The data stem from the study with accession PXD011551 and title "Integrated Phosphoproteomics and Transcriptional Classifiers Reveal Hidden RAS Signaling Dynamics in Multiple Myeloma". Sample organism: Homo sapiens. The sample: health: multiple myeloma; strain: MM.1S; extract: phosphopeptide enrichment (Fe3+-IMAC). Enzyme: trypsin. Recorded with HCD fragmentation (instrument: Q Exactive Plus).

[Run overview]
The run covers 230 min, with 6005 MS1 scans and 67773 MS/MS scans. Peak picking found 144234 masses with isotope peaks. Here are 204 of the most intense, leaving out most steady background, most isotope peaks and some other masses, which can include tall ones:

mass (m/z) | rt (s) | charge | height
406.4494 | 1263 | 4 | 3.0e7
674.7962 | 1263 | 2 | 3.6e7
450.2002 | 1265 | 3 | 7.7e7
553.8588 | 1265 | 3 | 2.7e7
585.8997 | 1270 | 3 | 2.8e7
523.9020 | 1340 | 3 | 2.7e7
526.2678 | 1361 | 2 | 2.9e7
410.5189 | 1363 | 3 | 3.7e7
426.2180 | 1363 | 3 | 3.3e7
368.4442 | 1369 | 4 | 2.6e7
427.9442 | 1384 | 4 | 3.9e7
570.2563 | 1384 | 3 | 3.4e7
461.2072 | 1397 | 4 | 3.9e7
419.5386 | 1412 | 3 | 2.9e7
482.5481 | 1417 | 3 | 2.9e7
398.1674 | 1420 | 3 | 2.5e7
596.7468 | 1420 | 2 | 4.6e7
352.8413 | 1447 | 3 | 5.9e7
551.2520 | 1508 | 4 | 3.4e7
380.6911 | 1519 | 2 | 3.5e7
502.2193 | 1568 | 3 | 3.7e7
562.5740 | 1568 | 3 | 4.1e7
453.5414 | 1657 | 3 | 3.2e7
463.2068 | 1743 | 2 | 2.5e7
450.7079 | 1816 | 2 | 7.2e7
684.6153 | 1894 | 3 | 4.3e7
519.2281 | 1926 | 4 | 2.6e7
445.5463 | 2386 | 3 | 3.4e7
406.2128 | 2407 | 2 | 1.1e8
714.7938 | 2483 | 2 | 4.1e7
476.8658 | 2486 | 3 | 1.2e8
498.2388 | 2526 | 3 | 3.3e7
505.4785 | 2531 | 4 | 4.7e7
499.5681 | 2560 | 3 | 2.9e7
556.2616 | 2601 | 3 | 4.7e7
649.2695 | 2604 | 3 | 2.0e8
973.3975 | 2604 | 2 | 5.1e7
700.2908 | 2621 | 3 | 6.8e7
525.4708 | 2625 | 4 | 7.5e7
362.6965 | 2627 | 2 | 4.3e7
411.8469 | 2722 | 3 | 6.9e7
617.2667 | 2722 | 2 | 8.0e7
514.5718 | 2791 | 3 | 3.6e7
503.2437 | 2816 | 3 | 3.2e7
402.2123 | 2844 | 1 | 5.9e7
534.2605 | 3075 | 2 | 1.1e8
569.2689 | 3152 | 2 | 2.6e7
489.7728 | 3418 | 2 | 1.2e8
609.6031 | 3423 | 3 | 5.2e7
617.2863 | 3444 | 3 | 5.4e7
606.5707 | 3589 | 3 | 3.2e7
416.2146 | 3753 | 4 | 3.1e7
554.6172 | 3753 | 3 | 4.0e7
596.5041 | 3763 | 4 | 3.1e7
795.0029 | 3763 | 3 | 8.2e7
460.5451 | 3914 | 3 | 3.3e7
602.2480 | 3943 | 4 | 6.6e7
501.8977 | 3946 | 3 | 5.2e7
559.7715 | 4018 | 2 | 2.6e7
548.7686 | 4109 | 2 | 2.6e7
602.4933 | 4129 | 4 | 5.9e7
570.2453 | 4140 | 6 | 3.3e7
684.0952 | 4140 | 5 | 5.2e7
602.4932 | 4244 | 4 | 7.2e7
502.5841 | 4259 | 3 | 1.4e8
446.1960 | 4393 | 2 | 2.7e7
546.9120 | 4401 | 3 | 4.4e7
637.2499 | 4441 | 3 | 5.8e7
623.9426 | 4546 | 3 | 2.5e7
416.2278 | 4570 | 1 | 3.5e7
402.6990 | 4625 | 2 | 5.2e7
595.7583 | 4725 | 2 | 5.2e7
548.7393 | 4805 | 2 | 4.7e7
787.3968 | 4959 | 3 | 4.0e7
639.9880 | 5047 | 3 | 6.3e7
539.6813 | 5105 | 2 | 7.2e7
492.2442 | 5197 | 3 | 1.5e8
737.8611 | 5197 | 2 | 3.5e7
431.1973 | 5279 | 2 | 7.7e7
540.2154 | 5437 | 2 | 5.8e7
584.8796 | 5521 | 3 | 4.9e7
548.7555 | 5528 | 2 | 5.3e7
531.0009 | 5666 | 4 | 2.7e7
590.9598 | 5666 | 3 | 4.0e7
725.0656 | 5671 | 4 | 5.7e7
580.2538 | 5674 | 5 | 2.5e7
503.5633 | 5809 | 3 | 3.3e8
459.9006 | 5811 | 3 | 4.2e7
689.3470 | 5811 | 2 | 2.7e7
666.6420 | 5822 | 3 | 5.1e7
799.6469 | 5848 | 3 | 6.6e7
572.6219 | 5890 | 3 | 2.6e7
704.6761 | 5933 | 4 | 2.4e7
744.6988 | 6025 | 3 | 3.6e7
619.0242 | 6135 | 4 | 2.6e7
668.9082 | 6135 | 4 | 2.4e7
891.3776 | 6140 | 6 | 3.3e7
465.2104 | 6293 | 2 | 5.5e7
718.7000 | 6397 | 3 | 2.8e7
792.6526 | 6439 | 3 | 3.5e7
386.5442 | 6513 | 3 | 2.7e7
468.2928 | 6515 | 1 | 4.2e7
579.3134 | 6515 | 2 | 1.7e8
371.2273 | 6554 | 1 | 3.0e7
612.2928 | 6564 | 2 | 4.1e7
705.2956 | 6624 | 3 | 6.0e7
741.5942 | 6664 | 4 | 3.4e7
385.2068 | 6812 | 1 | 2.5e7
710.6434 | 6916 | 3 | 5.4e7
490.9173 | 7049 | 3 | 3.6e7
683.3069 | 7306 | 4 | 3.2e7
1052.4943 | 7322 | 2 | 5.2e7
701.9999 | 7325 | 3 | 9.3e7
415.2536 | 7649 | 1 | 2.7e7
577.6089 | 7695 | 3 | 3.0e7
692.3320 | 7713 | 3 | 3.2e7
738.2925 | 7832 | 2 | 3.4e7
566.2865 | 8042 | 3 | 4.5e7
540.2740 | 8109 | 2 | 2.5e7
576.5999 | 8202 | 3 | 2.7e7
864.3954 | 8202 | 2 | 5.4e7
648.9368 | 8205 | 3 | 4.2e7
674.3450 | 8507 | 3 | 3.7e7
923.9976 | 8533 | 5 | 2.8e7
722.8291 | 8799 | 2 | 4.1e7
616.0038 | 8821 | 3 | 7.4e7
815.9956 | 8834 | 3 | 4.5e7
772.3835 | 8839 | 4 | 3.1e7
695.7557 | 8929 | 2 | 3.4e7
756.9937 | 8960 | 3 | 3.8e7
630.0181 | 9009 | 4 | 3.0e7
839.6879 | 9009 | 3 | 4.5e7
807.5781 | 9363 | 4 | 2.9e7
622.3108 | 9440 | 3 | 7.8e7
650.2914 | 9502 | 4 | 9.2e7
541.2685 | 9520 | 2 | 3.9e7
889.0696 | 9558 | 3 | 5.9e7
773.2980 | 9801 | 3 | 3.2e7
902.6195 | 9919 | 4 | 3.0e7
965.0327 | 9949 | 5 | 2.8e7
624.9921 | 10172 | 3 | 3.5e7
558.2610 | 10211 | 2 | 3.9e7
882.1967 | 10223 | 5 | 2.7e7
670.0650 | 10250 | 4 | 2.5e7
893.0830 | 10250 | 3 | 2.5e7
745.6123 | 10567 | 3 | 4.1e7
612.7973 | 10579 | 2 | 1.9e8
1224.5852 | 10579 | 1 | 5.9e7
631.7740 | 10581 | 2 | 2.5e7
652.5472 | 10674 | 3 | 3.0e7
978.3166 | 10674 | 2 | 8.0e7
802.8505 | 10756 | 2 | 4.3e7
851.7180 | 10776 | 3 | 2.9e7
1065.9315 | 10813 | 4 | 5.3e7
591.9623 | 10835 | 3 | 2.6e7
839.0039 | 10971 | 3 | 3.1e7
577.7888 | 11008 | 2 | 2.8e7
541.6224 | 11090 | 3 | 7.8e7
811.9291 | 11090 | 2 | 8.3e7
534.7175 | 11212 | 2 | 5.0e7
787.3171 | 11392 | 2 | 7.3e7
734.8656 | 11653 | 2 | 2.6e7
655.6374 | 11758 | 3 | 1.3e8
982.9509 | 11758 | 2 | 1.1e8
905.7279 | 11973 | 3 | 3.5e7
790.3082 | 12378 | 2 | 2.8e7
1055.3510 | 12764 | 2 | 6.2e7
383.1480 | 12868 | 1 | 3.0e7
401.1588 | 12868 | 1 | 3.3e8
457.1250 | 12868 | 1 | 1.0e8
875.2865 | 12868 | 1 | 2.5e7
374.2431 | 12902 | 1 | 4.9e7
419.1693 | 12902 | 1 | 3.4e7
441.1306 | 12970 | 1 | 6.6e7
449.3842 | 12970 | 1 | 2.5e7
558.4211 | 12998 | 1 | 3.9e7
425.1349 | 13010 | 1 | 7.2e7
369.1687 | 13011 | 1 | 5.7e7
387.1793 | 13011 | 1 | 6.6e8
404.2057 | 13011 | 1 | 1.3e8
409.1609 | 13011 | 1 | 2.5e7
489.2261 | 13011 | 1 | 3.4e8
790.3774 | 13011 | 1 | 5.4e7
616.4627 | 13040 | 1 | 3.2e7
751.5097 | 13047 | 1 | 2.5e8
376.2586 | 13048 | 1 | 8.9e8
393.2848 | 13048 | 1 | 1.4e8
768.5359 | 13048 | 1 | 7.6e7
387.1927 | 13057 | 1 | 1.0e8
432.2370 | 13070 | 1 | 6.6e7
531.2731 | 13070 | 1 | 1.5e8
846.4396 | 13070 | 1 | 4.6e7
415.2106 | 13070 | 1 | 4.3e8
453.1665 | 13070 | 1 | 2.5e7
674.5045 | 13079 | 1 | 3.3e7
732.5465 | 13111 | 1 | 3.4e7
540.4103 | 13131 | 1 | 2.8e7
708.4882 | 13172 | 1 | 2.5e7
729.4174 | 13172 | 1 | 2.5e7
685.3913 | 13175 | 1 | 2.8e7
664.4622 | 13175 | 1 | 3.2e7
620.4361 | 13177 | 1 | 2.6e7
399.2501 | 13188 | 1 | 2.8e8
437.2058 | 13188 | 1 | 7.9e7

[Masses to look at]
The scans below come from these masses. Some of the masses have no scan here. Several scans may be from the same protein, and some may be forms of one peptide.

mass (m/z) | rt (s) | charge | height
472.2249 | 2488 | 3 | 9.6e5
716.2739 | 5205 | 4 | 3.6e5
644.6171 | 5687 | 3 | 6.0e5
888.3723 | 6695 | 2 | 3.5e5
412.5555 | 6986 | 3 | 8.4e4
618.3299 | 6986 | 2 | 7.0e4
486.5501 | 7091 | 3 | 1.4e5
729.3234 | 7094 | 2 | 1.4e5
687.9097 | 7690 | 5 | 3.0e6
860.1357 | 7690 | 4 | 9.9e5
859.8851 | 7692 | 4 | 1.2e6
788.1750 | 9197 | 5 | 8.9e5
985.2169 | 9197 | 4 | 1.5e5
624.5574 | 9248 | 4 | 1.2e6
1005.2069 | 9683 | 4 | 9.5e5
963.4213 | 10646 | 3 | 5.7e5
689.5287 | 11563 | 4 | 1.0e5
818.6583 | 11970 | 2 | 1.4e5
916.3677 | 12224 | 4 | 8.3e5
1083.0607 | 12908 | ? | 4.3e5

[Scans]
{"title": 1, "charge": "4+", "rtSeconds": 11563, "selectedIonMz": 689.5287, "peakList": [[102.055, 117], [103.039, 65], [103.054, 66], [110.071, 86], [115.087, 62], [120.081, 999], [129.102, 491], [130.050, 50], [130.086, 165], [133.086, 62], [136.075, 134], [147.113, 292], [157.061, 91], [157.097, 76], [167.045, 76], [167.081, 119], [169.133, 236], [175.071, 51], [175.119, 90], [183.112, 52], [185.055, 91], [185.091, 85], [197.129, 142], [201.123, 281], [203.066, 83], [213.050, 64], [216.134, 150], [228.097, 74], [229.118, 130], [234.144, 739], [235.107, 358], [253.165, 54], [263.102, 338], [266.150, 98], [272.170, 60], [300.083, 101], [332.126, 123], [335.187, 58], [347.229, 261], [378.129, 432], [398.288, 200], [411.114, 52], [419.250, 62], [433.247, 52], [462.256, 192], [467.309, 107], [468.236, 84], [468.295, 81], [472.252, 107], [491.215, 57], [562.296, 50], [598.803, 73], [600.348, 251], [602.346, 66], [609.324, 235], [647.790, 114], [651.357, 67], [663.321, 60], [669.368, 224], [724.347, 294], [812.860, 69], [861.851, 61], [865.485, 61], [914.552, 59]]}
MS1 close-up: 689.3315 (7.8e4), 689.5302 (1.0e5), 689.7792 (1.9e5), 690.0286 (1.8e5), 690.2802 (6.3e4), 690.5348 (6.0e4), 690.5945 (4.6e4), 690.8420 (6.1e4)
Top hit: SDLRKS(+79.97)PVFS(+79.97)DEDS(+79.97)DLDFDISK, 0.98
Labelled peaks: 120.081 imm(F); 234.144 y2+; 129.102 y1-H2O+; 378.129 int DFD; 235.107 int DF-CO; 263.102 int DF; 724.347 y6+; 147.113 y1+; 201.123 int IS; 347.229 y3+; 600.348 b5+; 169.133 int PV-CO; 609.324 y5+; 669.368 b6-H3PO4+; 398.288 int LRK; 462.256 y4+; 130.086 y1-NH3+; 216.134 y2-H2O+; 197.129 int PV; 229.118 int DL; 102.055 imm(E); 647.790 b11-H3PO4++; 472.252 b4+; 185.055 b2-H2O+; 203.066 b2+; 865.485 b8-H3PO4+; 335.187 b6-H3PO4++; 491.215 int DLDF; 183.112 int IS-H2O; 433.247 b8-H3PO4++; 175.071 a2+

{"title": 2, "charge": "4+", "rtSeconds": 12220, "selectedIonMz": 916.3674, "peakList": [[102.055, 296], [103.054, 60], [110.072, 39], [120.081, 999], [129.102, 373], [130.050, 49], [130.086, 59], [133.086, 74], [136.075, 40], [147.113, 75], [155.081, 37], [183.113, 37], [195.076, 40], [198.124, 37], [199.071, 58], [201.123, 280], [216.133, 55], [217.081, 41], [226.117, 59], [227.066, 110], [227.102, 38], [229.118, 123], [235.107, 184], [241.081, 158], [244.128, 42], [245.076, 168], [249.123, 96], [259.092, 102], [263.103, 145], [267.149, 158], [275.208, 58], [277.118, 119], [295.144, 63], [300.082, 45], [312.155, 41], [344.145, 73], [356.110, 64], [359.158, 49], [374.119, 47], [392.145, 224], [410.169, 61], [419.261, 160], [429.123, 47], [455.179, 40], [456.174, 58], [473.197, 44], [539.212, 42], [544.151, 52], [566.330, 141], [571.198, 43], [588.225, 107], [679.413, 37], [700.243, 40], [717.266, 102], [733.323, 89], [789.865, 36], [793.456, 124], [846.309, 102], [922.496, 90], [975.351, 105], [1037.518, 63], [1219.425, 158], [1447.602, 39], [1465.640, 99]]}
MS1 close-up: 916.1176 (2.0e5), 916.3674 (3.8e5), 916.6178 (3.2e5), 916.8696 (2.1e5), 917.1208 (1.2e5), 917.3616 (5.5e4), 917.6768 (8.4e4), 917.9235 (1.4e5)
Top hit: KDDNDEEEEDIDFFEDIDS(+79.97)DEDEGGLFGSKK selected as M+1, 0.99
Labelled peaks: 120.081 imm(F); 129.102 y1-H2O+; 102.055 imm(E); 201.123 int DI-CO; 392.145 int FED; 235.107 int DF-CO; 245.076 int DE; 419.261 y4+; 241.081 int EE-H2O; 1219.425 b10+; 267.149 int FF-CO; 263.103 int DF; 566.330 y5+; 793.456 y8+; 229.118 int DI; 277.118 int FE; 227.066 int DE-H2O; 588.225 b5+; 975.351 b8+; 846.309 b7+; 259.092 int EE; 717.266 b6+; 1465.640 y14-H3PO4+; 249.123 int FE-CO; 922.496 y9+; 733.323 y14-H3PO4++; 147.113 y1+; 344.145 int DID; 356.110 int DEE-H2O; 295.144 int FF; 1037.518 y10+; 410.169 int DFF; 130.086 y1-NH3+; 226.117 b2-H2O+; 275.208 y2+; 456.174 b4-NH3+; 216.133 a2+; 359.158 b3+; 374.119 int DEE; 473.197 b4+; 571.198 b5-NH3+; 244.128 b2+; 539.212 int DFFE; 217.081 int DE-CO; 700.243 b6-NH3+; 227.102 b2-NH3+; 679.413 y6+; 789.865 y15-H3PO4++

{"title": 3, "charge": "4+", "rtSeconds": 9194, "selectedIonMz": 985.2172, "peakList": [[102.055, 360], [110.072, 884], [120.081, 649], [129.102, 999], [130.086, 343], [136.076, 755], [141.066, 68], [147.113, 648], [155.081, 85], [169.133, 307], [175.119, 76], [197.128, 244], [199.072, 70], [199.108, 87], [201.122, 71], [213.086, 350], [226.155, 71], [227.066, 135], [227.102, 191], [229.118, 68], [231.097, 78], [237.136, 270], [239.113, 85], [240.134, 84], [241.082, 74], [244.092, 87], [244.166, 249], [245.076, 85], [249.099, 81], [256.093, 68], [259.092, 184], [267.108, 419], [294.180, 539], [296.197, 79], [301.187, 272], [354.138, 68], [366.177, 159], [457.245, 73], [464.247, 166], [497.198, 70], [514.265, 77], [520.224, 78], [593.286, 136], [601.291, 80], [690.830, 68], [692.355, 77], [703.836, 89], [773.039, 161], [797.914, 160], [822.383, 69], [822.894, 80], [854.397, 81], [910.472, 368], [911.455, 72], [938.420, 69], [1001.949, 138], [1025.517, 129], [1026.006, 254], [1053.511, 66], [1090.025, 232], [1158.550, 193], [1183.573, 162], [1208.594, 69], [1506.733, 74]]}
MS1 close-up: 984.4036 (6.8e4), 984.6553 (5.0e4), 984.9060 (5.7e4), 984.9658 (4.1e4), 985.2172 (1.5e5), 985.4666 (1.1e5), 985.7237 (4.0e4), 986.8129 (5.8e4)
Top hit: QDSNRSEKEAT(+79.97)PVVHETEPESGSQPRPAVLSGYFK selected as M+1, 0.40; alternatively QDS(+79.97)NRSEKEATPVVHETEPESGSQPRPAVLSGYFK selected as M+1, 0.25; alternatively QDSNRS(+79.97)EKEATPVVHETEPESGSQPRPAVLSGYFK selected as M+1, 0.20
Same sequence; the site is what is uncertain.
Labelled peaks (first sequence): 129.102 y1-H2O+; 110.072 imm(H); 136.076 imm(Y); 120.081 imm(F); 147.113 y1+; 294.180 y2+; 267.108 int HE; 910.472 y17++; 102.055 imm(E); 213.086 int ET-H2O; 130.086 y1-NH3+; 169.133 int PV-CO; 237.136 int VH; 197.128 int PV; 1090.025 y20++; 1158.550 y21++; 227.102 int EP; 366.177 int VHE; 227.066 b2-NH3+; 1025.517 y19++; 244.092 b2+; 199.108 int EP-CO; 239.113 int HE-CO; 249.099 int HE-H2O; 601.291 y5+; 296.197 int PVV; 231.097 int ET; 514.265 y4+; 457.245 y3+; 201.122 int LS; 497.198 int HETE

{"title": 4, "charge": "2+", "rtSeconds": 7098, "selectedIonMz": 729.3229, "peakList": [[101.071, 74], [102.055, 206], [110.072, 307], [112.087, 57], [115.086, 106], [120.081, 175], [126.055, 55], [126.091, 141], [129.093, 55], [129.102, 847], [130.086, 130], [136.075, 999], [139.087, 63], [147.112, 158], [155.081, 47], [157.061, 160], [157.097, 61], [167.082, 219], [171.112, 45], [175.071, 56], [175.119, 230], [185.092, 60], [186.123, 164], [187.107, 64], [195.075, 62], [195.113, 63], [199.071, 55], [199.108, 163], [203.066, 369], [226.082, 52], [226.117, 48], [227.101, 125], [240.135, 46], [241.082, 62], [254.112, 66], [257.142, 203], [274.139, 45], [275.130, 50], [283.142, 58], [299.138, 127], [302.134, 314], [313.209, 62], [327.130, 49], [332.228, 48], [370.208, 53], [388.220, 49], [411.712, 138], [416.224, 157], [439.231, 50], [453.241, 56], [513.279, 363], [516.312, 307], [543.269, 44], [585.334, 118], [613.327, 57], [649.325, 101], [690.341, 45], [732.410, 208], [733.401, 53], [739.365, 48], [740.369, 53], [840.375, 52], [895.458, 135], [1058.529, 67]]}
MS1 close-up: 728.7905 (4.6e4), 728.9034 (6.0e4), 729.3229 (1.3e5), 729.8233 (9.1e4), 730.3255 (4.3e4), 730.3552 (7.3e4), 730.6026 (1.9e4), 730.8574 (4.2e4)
Top hit: SDVYYFS(+79.97)PSGKK, 0.98
Labelled peaks: 136.075 imm(Y); 129.102 y1-H2O+; 203.066 b2+; 302.134 b3+; 516.312 y5+; 120.081 imm(F); 147.112 y1+; 895.458 y8-H3PO4+; 130.086 y1-NH3+; 585.334 y6-H3PO4+; 1058.529 y9-H3PO4+; 175.071 a2+; 370.208 int PSGK; 332.228 y3+; 274.139 a3+

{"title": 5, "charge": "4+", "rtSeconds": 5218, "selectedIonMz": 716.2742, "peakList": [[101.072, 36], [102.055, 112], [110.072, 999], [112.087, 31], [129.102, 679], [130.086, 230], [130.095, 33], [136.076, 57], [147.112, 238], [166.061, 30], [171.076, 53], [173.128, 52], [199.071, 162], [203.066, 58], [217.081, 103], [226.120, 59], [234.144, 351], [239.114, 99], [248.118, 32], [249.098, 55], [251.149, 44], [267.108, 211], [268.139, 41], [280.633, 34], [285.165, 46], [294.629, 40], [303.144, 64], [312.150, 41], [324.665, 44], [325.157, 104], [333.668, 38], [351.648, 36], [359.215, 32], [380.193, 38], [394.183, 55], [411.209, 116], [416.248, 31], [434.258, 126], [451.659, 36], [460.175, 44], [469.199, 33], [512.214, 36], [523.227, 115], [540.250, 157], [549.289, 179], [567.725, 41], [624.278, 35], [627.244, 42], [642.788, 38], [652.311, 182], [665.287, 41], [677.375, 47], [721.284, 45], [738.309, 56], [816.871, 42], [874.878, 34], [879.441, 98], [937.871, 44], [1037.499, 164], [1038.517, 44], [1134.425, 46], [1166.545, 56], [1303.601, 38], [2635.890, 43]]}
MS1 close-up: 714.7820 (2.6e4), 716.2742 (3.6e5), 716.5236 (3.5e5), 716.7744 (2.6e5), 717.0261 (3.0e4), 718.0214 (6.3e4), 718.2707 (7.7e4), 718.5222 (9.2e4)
Top hit: QRGS(+79.97)ET(+79.97)DT(+79.97)DSEIHESASDKDSLSK, 0.40; alternatively QRGS(+79.97)ET(+79.97)DTDS(+79.97)EIHESASDKDSLSK, 0.30; alternatively QRGS(+79.97)ETDT(+79.97)DS(+79.97)EIHESASDKDSLSK, 0.25
Same sequence; the site is what is uncertain.
Labelled peaks (first sequence): 110.072 imm(H); 129.102 y1-H2O+; 234.144 y2+; 147.112 y1+; 130.086 y1-NH3+; 267.108 int HE; 652.311 y12++; 549.289 y5+; 1037.499 y10+; 199.071 int SE-H2O; 540.250 b5-H3PO4+; 434.258 y4+; 411.209 b4-H3PO4+; 102.055 imm(E); 325.157 b3-NH3+; 217.081 int SE; 239.114 int HE-CO; 879.441 y8+; 203.066 int DS; 1166.545 y11+; 249.098 int HE-H2O; 677.375 y6+; 285.165 b2+; 251.149 int IH; 816.871 y15++; 268.139 b2-NH3+; 1303.601 y12+; 380.193 int EIH; 101.072 a1+; 112.087 imm(R-NH3); 416.248 y4-H2O+

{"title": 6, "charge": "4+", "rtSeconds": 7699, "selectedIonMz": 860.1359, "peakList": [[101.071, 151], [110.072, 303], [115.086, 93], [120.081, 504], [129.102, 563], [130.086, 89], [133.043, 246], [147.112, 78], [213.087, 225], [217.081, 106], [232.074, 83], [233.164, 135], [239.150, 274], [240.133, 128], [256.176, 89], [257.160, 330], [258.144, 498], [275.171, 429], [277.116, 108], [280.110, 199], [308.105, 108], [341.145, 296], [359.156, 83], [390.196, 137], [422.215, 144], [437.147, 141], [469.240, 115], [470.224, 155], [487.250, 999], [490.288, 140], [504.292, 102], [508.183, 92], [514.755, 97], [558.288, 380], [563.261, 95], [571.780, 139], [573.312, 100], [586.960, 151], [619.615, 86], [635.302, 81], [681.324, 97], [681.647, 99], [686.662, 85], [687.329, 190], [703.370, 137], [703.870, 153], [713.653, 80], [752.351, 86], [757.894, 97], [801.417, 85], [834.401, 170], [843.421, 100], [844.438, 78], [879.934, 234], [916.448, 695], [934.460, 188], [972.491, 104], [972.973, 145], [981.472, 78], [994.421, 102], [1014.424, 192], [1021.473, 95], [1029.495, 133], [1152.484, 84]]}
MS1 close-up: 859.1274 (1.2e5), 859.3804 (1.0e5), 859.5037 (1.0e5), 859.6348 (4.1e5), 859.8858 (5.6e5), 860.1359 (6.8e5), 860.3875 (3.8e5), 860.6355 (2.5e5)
Top hit: FLSRS(+79.97)VEDVRPHHTDANNQSAC(+57.02)FEAPDQK selected as M+2, 0.85; alternatively FLS(+79.97)RSVEDVRPHHTDANNQSAC(+57.02)FEAPDQK selected as M+2, 0.10
Same sequence; the site is what is uncertain.
Labelled peaks (first sequence): 487.250 y4+; 916.448 b8-H3PO4+; 129.102 y1-H2O+; 120.081 imm(F); 258.144 y2-NH3+; 275.171 y2+; 558.288 y5+; 257.160 y2-H2O+; 110.072 imm(H); 341.145 int PDQ; 133.043 imm(C(cam)); 879.934 b15-H3PO4++; 213.087 int PD; 280.110 int C(+57.02)F-CO; 1014.424 b8+; 687.329 y6+; 834.401 y7+; 470.224 y4-NH3+; 703.870 b12-H3PO4++ 13C; 101.071 imm(Q); 437.147 int C(+57.02)FE; 490.288 int VRPH; 703.370 b12-H3PO4++; 390.196 y3+; 233.164 a2+; 1029.495 b18-H3PO4++; 469.240 y4-H2O+; 277.116 int FE; 308.105 int C(+57.02)F; 217.081 int TD; 972.491 b17-H3PO4++; 994.421 y8+; 504.292 b4+; 573.312 b5-H3PO4+; 681.324 b17+++; 1021.473 b17++; 508.183 int AC(+57.02)FE; 130.086 y1-NH3+; 256.176 int VR; 752.351 b12++; 619.615 b15+++; 801.417 b7-H3PO4+; 1152.484 y10+; 232.074 int AC(+57.02); 635.302 b10++; 147.112 y1+

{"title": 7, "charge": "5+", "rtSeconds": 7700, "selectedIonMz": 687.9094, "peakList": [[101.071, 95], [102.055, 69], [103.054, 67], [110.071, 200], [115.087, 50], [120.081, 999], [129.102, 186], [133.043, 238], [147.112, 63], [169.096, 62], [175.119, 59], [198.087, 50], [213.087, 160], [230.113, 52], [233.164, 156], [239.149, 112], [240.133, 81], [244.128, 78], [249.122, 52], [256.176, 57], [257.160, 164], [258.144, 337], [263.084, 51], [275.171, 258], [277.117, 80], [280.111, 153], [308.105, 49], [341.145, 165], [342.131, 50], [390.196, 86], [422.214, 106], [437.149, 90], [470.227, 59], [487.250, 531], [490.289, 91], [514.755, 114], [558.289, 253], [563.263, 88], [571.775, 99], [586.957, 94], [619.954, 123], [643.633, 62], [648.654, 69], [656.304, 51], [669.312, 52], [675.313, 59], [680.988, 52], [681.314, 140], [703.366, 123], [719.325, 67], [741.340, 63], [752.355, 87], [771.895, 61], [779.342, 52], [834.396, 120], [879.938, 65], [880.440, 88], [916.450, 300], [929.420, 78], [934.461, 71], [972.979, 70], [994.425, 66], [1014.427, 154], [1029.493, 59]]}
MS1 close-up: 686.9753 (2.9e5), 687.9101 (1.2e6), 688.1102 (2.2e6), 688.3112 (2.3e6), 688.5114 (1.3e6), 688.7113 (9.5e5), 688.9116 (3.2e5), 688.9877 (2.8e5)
Top hit: FLS(+79.97)RSVEDVRPHHTDANNQSAC(+57.02)FEAPDQK, 0.50; alternatively FLSRS(+79.97)VEDVRPHHTDANNQSAC(+57.02)FEAPDQK, 0.40
Same sequence; the site is what is uncertain.
Labelled peaks (first sequence): 120.081 imm(F); 487.250 y4+; 258.144 y2-NH3+; 916.450 b8-H3PO4+; 275.171 y2+; 558.289 y5+; 133.043 imm(C(cam)); 110.071 imm(H); 129.102 y1-H2O+; 341.145 int PDQ; 257.160 y2-H2O+; 213.087 int PD; 233.164 a2+; 1014.427 b8+; 280.111 int C(+57.02)F-CO; 681.314 b17+++; 703.366 b12-H3PO4++; 834.396 y7+; 101.071 imm(Q); 490.289 int VRPH; 437.149 int C(+57.02)FE; 880.440 b15-H3PO4++ 13C; 752.355 b12++; 390.196 y3+; 277.117 int FE; 244.128 y4++; 102.055 imm(E); 719.325 b18+++; 994.425 y8+; 879.938 b15-H3PO4++; 147.112 y1+; 169.096 int AP; 771.895 b13-H3PO4++; 675.313 b11-NH3++; 1029.493 b18-H3PO4++; 470.227 y4-NH3+; 256.176 int VR; 669.312 y6-H2O+; 249.122 int FE-CO; 308.105 int C(+57.02)F

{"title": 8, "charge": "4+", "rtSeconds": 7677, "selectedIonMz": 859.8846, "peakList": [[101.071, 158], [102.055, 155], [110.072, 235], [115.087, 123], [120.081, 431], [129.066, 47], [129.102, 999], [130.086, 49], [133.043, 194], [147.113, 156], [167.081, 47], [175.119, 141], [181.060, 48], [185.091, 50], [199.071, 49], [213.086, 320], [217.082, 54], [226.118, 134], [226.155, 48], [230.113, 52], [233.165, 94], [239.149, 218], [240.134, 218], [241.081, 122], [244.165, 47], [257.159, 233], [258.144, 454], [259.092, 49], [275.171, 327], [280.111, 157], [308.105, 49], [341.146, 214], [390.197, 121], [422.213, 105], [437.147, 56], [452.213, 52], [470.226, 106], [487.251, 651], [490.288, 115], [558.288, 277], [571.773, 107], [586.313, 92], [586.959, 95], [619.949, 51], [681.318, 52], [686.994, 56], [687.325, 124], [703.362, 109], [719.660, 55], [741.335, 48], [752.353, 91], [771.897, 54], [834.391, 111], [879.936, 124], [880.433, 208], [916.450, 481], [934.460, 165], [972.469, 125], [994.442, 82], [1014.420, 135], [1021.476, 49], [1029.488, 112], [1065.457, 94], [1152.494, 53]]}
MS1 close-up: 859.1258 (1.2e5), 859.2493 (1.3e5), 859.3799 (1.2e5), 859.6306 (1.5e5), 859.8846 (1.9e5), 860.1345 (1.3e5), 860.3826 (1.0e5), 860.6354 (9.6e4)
Top hit: FLS(+79.97)RSVEDVRPHHTDANNQSAC(+57.02)FEAPDQK selected as M+1, 0.55; alternatively FLSRS(+79.97)VEDVRPHHTDANNQSAC(+57.02)FEAPDQK selected as M+1, 0.40
Same sequence; the site is what is uncertain.
Labelled peaks (first sequence): 129.102 y1-H2O+; 487.251 y4+; 916.450 b8-H3PO4+; 258.144 y2-NH3+; 120.081 imm(F); 275.171 y2+; 213.086 int PD; 558.288 y5+; 110.072 imm(H); 257.159 y2-H2O+; 341.146 int PDQ; 880.433 b15-H3PO4++ 13C; 133.043 imm(C(cam)); 101.071 imm(Q); 280.111 int C(+57.02)F-CO; 147.113 y1+; 102.055 imm(E); 1014.420 b8+; 972.469 b17-H3PO4++; 687.325 y6+; 879.936 b15-H3PO4++; 390.197 y3+; 490.288 int VRPH; 1029.488 b18-H3PO4++; 834.391 y7+; 703.362 b12-H3PO4++; 470.226 y4-NH3+; 233.165 a2+; 1065.457 y9+; 586.313 b10-H3PO4++; 752.353 b12++; 994.442 y8+; 437.147 int C(+57.02)FE; 217.082 int TD; 771.897 b13-H3PO4++; 1152.494 y10+; 681.318 b17+++; 185.091 int PD-CO; 199.071 int TD-H2O; 1021.476 b17++; 130.086 y1-NH3+; 308.105 int C(+57.02)F

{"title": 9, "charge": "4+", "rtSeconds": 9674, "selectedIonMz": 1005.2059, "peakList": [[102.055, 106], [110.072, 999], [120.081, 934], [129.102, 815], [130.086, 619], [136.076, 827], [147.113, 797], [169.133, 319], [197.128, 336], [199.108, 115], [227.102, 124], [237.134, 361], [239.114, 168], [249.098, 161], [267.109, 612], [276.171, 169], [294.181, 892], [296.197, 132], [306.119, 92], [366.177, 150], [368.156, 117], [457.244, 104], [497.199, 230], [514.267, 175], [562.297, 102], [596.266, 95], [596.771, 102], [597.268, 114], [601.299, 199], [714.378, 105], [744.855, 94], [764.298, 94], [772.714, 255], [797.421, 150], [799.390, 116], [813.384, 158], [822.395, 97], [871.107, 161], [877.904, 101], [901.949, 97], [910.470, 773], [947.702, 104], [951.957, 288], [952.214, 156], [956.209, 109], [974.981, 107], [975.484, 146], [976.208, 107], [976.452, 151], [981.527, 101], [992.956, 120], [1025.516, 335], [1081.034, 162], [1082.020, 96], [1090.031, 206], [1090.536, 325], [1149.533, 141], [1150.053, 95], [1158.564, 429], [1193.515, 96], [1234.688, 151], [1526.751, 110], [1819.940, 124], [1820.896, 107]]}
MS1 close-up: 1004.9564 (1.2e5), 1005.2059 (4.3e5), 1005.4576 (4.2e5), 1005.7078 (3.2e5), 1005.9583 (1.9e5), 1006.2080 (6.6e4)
Top hit: QDSNRS(+79.97)EKEAT(+79.97)PVVHETEPESGSQPRPAVLSGYFK selected as M+1, 0.35; alternatively QDS(+79.97)NRSEKEAT(+79.97)PVVHETEPESGSQPRPAVLSGYFK selected as M+1, 0.30; alternatively QDS(+79.97)NRS(+79.97)EKEATPVVHETEPESGSQPRPAVLSGYFK selected as M+1, 0.15; alternatively QDS(+79.97)N(+0.98)RS(+79.97)EKEATPVVHETEPESGSQPRPAVLSGYFK, 0.05
Labelled peaks (first sequence): 110.072 imm(H); 120.081 imm(F); 294.181 y2+; 136.076 imm(Y); 129.102 y1-H2O+; 147.113 y1+; 910.470 y17++; 130.086 y1-NH3+; 267.109 int HE; 1158.564 y21++; 237.134 int VH; 197.128 int PV; 1025.516 y19++; 1090.536 y20++ 13C; 169.133 int PV-CO; 772.714 y21+++; 497.199 int HETE; 1090.031 y20++; 601.299 y5+; 514.267 y4+; 276.171 y2-H2O+; 239.114 int HE-CO; 1081.034 y20-H2O++; 249.098 int HE-H2O; 871.107 y24+++; 1234.688 y11+; 797.421 y15++; 366.177 int VHE; 975.484 y18++ 13C; 296.197 int PVV; 1819.940 y17+; 227.102 int EP; 368.156 int HET; 199.108 int EP-CO; 974.981 y18++; 102.055 imm(E); 714.378 y6+; 457.244 y3+; 562.297 int PVVHE; 981.527 y9+; 901.949 y17-NH3++; 1150.053 y21-NH3++

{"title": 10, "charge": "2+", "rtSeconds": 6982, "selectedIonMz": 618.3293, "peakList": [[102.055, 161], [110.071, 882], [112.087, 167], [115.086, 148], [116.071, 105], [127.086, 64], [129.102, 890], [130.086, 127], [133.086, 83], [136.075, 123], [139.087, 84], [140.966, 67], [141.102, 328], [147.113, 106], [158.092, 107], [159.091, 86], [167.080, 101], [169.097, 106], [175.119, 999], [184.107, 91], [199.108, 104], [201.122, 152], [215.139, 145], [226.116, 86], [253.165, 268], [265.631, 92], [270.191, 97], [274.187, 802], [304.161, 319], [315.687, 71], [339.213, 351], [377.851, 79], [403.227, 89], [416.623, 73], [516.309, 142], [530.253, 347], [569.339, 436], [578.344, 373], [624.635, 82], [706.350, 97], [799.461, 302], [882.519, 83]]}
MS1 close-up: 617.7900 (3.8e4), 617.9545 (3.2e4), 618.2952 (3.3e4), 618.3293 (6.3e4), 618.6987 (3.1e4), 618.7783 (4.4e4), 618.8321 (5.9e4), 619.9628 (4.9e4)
Top hit: LRS(+79.97)PSVLEVR, 0.99
Labelled peaks: 175.119 y1+; 274.187 y2+; 569.339 prec-H3PO4++; 339.213 b3-H3PO4+; 799.461 y7+; 253.165 b2-NH3+; 112.087 imm(R-NH3); 102.055 imm(E); 516.309 y4+; 158.092 y1-NH3+; 270.191 b2+; 403.227 y3+

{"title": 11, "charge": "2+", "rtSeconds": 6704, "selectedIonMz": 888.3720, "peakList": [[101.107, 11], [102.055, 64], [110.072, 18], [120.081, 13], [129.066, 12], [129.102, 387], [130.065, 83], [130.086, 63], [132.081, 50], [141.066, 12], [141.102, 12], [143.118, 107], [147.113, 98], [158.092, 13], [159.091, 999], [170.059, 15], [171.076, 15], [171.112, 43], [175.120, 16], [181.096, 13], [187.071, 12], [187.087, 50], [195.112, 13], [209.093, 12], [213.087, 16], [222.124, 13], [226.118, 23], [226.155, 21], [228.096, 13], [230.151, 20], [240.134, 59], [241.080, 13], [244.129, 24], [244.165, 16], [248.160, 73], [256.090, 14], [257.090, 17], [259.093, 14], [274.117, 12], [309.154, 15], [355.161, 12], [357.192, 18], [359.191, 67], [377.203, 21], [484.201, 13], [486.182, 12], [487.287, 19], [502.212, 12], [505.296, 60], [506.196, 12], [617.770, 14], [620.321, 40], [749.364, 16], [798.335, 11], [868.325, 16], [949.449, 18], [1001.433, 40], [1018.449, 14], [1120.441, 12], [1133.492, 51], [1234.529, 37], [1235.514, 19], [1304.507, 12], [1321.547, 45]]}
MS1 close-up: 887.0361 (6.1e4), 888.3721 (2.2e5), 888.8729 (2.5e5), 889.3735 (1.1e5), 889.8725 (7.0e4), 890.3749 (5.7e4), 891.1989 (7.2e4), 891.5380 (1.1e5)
Top hit: GLWSTDS(+79.97)AEEDKETK, 0.75; alternatively GLWST(+79.97)DSAEEDKETK, 0.20
Same sequence; the site is what is uncertain.
Labelled peaks (first sequence): 159.091 imm(W); 129.102 y1-H2O+; 143.118 a2+; 147.113 y1+; 248.160 y2+; 359.191 y3-H2O+; 102.055 imm(E); 130.086 y1-NH3+; 505.296 y4+; 1133.492 y10-H3PO4+; 171.112 b2+; 620.321 y5+; 1234.529 y11-H3PO4+; 244.129 int DK; 377.203 y3+; 230.151 y2-H2O+; 487.287 y4-H2O+; 949.449 y8+; 357.192 b3+; 749.364 y6+; 617.770 y11-H3PO4++; 259.093 int EE; 241.080 int EE-H2O; 274.117 int WS; 502.212 int EEDK; 101.107 imm(K)

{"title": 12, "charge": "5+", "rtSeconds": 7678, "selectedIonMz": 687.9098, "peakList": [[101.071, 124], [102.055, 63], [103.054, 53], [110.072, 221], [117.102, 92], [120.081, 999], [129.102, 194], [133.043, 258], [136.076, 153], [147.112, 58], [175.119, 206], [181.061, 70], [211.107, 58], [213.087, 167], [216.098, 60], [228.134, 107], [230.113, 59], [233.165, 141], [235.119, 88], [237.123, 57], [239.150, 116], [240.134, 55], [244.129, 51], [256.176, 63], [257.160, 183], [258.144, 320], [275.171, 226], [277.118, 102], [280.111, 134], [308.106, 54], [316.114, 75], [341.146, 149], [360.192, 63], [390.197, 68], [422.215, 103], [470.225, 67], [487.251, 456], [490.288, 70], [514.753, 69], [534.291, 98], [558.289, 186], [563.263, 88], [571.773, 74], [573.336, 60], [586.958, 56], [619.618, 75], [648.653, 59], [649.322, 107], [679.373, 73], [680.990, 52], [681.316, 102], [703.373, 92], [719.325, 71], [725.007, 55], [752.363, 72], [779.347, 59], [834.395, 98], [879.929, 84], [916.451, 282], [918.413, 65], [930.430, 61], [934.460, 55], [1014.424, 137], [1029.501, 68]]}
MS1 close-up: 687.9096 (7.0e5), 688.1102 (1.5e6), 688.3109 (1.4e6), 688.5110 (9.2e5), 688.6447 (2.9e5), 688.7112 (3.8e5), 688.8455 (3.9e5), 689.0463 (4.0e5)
Top hit: FLS(+79.97)RSVEDVRPHHTDANNQSAC(+57.02)FEAPDQK, 0.50; alternatively FLSRS(+79.97)VEDVRPHHTDANNQSAC(+57.02)FEAPDQK, 0.40
Same sequence; the site is what is uncertain.
Labelled peaks (first sequence): 120.081 imm(F); 487.251 y4+; 258.144 y2-NH3+; 916.451 b8-H3PO4+; 133.043 imm(C(cam)); 275.171 y2+; 110.072 imm(H); 129.102 y1-H2O+; 558.289 y5+; 257.160 y2-H2O+; 213.087 int PD; 341.146 int PDQ; 233.165 a2+; 1014.424 b8+; 280.111 int C(+57.02)F-CO; 101.071 imm(Q); 277.118 int FE; 681.316 b17+++; 834.395 y7+; 703.373 b12-H3PO4++; 235.119 int PH; 879.929 b15-H3PO4++; 619.618 b15+++; 752.363 b12++; 719.325 b18+++; 490.288 int VRPH; 1029.501 b18-H3PO4++; 390.197 y3+; 470.225 y4-NH3+; 102.055 imm(E); 256.176 int VR; 216.098 int QS; 147.112 y1+; 308.106 int C(+57.02)F; 244.129 y4++

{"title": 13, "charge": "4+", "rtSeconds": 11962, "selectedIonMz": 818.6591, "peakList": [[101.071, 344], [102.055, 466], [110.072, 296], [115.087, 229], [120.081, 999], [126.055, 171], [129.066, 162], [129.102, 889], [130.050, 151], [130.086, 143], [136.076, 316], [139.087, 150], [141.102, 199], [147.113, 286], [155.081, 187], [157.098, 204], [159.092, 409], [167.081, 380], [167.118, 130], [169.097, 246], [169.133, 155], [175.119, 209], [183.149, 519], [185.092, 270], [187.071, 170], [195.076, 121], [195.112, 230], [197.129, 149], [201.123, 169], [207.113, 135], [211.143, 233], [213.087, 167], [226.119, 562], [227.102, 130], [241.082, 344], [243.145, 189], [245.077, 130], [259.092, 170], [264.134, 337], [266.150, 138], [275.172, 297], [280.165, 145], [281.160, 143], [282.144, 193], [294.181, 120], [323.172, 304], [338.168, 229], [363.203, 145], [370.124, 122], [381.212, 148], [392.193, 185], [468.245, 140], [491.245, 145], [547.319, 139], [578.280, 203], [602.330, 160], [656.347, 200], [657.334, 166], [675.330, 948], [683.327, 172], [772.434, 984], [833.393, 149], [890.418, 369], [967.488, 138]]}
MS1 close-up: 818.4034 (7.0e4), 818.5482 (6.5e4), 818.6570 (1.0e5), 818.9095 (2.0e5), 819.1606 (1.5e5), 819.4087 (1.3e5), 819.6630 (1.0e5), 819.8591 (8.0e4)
Top hit: LGPIS(+79.97)PPQPPSVSAWNKPLTSFGSAPSSEGAK, 0.85
Labelled peaks: 120.081 imm(F); 772.434 b8-H3PO4+; 675.330 y7+; 129.102 y1-H2O+; 102.055 imm(E); 159.092 imm(W); 890.418 y10+; 101.071 imm(Q); 264.134 int PPS-H2O; 323.172 int PPQ; 275.172 y3+; 147.113 y1+; 338.168 y7++; 578.280 y6+; 282.144 int PPS; 201.123 y2-NH3+; 833.393 y9+; 381.212 int PPSV; 491.245 y5+; 130.086 y1-NH3+; 468.245 int PPSVS; 547.319 b6-H3PO4+; 967.488 b18++

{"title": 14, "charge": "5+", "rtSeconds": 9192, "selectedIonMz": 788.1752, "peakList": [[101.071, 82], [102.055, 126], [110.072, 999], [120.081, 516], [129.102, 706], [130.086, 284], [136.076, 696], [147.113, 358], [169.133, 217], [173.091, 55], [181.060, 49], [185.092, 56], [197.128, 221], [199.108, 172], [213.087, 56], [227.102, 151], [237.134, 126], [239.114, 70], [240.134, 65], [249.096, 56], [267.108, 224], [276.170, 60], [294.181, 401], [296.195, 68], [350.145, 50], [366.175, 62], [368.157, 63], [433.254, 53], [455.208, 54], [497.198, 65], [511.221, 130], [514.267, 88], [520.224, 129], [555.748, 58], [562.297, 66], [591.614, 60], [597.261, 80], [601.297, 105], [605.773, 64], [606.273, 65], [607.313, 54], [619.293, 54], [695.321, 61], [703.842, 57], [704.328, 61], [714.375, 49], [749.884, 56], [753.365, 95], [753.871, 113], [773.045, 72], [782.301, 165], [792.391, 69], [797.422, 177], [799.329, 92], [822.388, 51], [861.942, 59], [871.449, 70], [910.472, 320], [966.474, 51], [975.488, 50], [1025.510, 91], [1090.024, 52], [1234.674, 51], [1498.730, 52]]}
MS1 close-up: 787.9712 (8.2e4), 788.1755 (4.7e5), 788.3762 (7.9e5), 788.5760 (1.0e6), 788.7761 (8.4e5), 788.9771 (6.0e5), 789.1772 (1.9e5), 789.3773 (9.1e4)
Top hit: QDSNRSEKEAT(+79.97)PVVHETEPESGSQPRPAVLSGYFK, 0.35; alternatively QDS(+79.97)NRSEKEATPVVHETEPESGSQPRPAVLSGYFK, 0.25; alternatively QDSNRS(+79.97)EKEATPVVHETEPESGSQPRPAVLSGYFK, 0.25
Same sequence; the site is what is uncertain.
Labelled peaks (first sequence): 110.072 imm(H); 129.102 y1-H2O+; 136.076 imm(Y); 120.081 imm(F); 294.181 y2+; 147.113 y1+; 910.472 y17++; 130.086 y1-NH3+; 267.108 int HE; 197.128 int PV; 169.133 int PV-CO; 797.422 y15++; 199.108 int EP-CO; 227.102 int EP; 102.055 imm(E); 237.134 int VH; 601.297 y5+; 799.329 b7-H2O+; 1025.510 y19++; 514.267 y4+; 101.071 a1+; 239.114 int HE-CO; 296.195 int PVV; 562.297 int PVVHE; 497.198 int HETE; 368.157 int HET; 366.175 int VHE; 276.170 y2-H2O+; 861.942 y16++; 249.096 int HE-H2O; 607.313 y17+++; 433.254 int PVVH; 1090.024 y20++; 966.474 y18-NH3++; 1234.674 y11+; 350.145 int HET-H2O; 714.375 y6+

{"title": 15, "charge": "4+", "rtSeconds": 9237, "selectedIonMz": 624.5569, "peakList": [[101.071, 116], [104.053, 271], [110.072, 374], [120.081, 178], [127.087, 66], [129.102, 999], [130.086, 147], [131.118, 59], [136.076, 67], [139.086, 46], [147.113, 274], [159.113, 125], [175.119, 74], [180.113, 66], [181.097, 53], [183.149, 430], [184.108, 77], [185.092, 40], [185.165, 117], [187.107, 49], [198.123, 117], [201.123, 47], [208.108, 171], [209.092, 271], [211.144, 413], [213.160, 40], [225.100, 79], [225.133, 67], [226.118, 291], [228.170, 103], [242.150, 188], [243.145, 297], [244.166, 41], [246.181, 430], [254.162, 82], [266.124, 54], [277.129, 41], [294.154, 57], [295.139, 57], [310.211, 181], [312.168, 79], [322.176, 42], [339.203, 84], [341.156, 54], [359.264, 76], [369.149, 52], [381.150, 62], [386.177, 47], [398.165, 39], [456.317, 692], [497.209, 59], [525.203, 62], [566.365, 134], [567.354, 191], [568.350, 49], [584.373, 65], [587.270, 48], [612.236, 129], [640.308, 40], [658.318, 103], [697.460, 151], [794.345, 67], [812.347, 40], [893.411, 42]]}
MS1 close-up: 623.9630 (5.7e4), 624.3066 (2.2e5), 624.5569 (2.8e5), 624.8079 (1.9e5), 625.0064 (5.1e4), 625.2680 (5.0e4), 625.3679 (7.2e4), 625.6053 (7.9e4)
Top hit: NKS(+79.97)TSSAMSGSHQDLSVIQPIVK selected as M+1, 0.30; alternatively NKSTSS(+79.97)AMSGSHQDLSVIQPIVK selected as M+1, 0.20; alternatively NKSTS(+79.97)SAMSGSHQDLSVIQPIVK selected as M+1, 0.15; alternatively NKSTSSAMSGSHQDLS(+79.97)VIQPIVK selected as M+1, 0.10
Same sequence; the site is what is uncertain.
Labelled peaks (first sequence): 129.102 y1-H2O+; 456.317 y4+; 246.181 y2+; 110.072 imm(H); 243.145 b2+; 226.118 b2-NH3+; 147.113 y1+; 104.053 imm(M); 567.354 y5-NH3+; 310.211 int PIV; 697.460 y6+; 130.086 y1-NH3+; 101.071 imm(Q); 228.170 y2-H2O+; 658.318 b7-H3PO4+; 339.203 int IQP; 312.168 b3-H3PO4+; 359.264 y3+; 225.133 b2-H2O+; 584.373 y5+; 381.150 int HQD; 369.149 int SGSH

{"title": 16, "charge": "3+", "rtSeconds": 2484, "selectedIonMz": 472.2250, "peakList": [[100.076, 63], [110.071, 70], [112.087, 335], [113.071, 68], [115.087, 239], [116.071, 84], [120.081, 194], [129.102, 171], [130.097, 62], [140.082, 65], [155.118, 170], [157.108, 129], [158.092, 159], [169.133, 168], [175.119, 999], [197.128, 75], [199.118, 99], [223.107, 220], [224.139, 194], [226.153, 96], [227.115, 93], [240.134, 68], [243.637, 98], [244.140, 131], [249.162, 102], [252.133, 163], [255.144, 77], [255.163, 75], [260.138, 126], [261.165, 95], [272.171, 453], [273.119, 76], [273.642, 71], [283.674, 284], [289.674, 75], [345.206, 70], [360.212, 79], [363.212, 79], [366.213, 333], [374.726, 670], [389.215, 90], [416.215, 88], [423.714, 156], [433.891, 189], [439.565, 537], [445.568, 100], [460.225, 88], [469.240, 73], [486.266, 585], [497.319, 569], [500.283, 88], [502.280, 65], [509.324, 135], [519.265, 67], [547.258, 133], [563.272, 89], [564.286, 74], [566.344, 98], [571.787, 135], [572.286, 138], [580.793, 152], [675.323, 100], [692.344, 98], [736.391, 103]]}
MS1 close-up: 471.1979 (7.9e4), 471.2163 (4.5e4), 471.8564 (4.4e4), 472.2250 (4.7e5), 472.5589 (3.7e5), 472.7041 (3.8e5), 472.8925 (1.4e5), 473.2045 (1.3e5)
Top hit: RSFSS(+79.97)QRPVDR, 0.55; alternatively RSFS(+79.97)SQRPVDR, 0.40
Same sequence; the site is what is uncertain.
Labelled peaks (first sequence): 175.119 y1+; 486.266 y4+; 439.565 prec-H3PO4+++; 112.087 imm(R-NH3); 120.081 imm(F); 158.092 y1-NH3+; 580.793 y10-H3PO4++; 572.286 b10-H3PO4++ 13C; 571.787 b10-H3PO4++; 547.258 b5-H3PO4+; 244.140 b2+; 157.108 y1-H2O+; 675.323 b6-H3PO4+; 243.637 y4++; 227.115 b2-NH3+; 389.215 y3+; 416.215 b7-H3PO4++; 460.225 b4-H2O+; 363.212 a3+; 273.119 y2-NH3+; 469.240 y4-NH3+

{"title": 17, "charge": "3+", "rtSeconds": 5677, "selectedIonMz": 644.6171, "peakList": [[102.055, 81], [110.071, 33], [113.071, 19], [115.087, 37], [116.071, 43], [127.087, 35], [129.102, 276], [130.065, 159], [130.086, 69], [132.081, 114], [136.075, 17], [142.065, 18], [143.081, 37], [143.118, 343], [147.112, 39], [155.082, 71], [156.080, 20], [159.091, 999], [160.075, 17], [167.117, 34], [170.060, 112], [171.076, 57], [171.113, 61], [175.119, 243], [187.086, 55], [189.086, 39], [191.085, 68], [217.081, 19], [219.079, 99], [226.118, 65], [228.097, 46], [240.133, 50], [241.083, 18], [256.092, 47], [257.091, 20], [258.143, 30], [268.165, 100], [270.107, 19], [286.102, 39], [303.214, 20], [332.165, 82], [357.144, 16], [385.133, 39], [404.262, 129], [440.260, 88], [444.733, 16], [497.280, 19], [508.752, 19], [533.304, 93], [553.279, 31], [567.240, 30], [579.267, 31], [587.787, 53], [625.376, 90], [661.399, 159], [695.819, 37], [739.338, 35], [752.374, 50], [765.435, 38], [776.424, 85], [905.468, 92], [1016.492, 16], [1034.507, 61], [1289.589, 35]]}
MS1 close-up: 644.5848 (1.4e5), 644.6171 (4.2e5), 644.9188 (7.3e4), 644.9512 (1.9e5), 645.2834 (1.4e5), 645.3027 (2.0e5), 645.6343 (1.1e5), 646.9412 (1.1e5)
Top hit: GLWSTDS(+79.97)AEEDKETKR, 0.95
Labelled peaks: 159.091 imm(W); 143.118 a2+; 175.119 y1+; 661.399 y5+; 404.262 y3+; 533.304 y4+; 905.468 y7+; 776.424 y6+; 102.055 imm(E); 171.113 b2+; 1034.507 y8+; 171.076 int ST-H2O; 587.787 y10-H3PO4++; 240.133 int KE-H2O; 189.086 int ST; 695.819 y12-H3PO4++; 1289.589 y11-H3PO4+; 739.338 y13-H3PO4++; 553.279 y9++; 258.143 int KE; 303.214 y2+; 217.081 int TD; 508.752 y8-H2O++; 1016.492 y8-H2O+

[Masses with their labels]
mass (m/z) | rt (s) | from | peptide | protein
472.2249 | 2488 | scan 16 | RSFSS(+79.97)QRPVDR (site uncertain) | PRRC2C
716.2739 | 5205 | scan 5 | QRGS(+79.97)ET(+79.97)DT(+79.97)DSEIHESASDKDSLSK (site uncertain) | PRRC2C
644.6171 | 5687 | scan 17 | GLWSTDS(+79.97)AEEDKETKR | MPHOSPH8
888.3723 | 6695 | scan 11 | GLWSTDS(+79.97)AEEDKETK (site uncertain) | MPHOSPH8
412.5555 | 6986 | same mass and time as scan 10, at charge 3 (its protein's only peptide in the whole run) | LRS(+79.97)PSVLEVR | RAB3IP (rests on one peptide)
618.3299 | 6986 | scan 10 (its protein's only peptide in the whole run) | LRS(+79.97)PSVLEVR | RAB3IP (rests on one peptide)
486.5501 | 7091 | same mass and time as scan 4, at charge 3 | SDVYYFS(+79.97)PSGKK | MBD2
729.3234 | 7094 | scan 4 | SDVYYFS(+79.97)PSGKK | MBD2
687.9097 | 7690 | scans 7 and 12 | FLS(+79.97)RSVEDVRPHHTDANNQSAC(+57.02)FEAPDQK (site uncertain) | PRRC2C
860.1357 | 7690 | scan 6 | FLSRS(+79.97)VEDVRPHHTDANNQSAC(+57.02)FEAPDQK selected as M+2 (site uncertain) | PRRC2C
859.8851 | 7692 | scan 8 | FLS(+79.97)RSVEDVRPHHTDANNQSAC(+57.02)FEAPDQK selected as M+1 (site uncertain) | PRRC2C
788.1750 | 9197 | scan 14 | QDSNRSEKEAT(+79.97)PVVHETEPESGSQPRPAVLSGYFK (site uncertain) | PRRC2C
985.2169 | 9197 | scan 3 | QDSNRSEKEAT(+79.97)PVVHETEPESGSQPRPAVLSGYFK selected as M+1 (site uncertain) | PRRC2C
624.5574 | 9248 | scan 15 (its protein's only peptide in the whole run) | NKS(+79.97)TSSAMSGSHQDLSVIQPIVK selected as M+1 (only a guess) | RAB3IP, if the peptide is right (rests on one peptide)
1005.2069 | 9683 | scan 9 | QDSNRS(+79.97)EKEAT(+79.97)PVVHETEPESGSQPRPAVLSGYFK selected as M+1 (modification uncertain) | PRRC2C
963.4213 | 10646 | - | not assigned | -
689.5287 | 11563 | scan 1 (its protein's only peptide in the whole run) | SDLRKS(+79.97)PVFS(+79.97)DEDS(+79.97)DLDFDISK | MPHOSPH10 (rests on one peptide)
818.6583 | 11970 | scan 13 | LGPIS(+79.97)PPQPPSVSAWNKPLTSFGSAPSSEGAK | PRRC2C
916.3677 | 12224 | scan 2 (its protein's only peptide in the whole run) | KDDNDEEEEDIDFFEDIDS(+79.97)DEDEGGLFGSKK selected as M+1 | MPHOSPH10 (rests on one peptide)
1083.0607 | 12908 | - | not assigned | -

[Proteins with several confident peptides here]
- Scans 1 and 2: 2 peptides of U3 small nucleolar ribonucleoprotein protein MPP10 (MPHOSPH10, O00566). These scans cover residues 158-179 and 224-254 of its 681 residues.
- Scans 3, 5, 6, 7, 8, 9, 12, 13, 14 and 16: 5 peptides of Protein PRRC2C (PRRC2C, Q9Y520). These scans cover residues 631-665, 874-902, 1260-1283, 1541-1551 and 2009-2040 of its 2896 residues.
- Scans 11 and 17: 2 peptides of M-phase phosphoprotein 8 (MPHOSPH8, Q99549). These scans cover residues 397-412 of its 860 residues.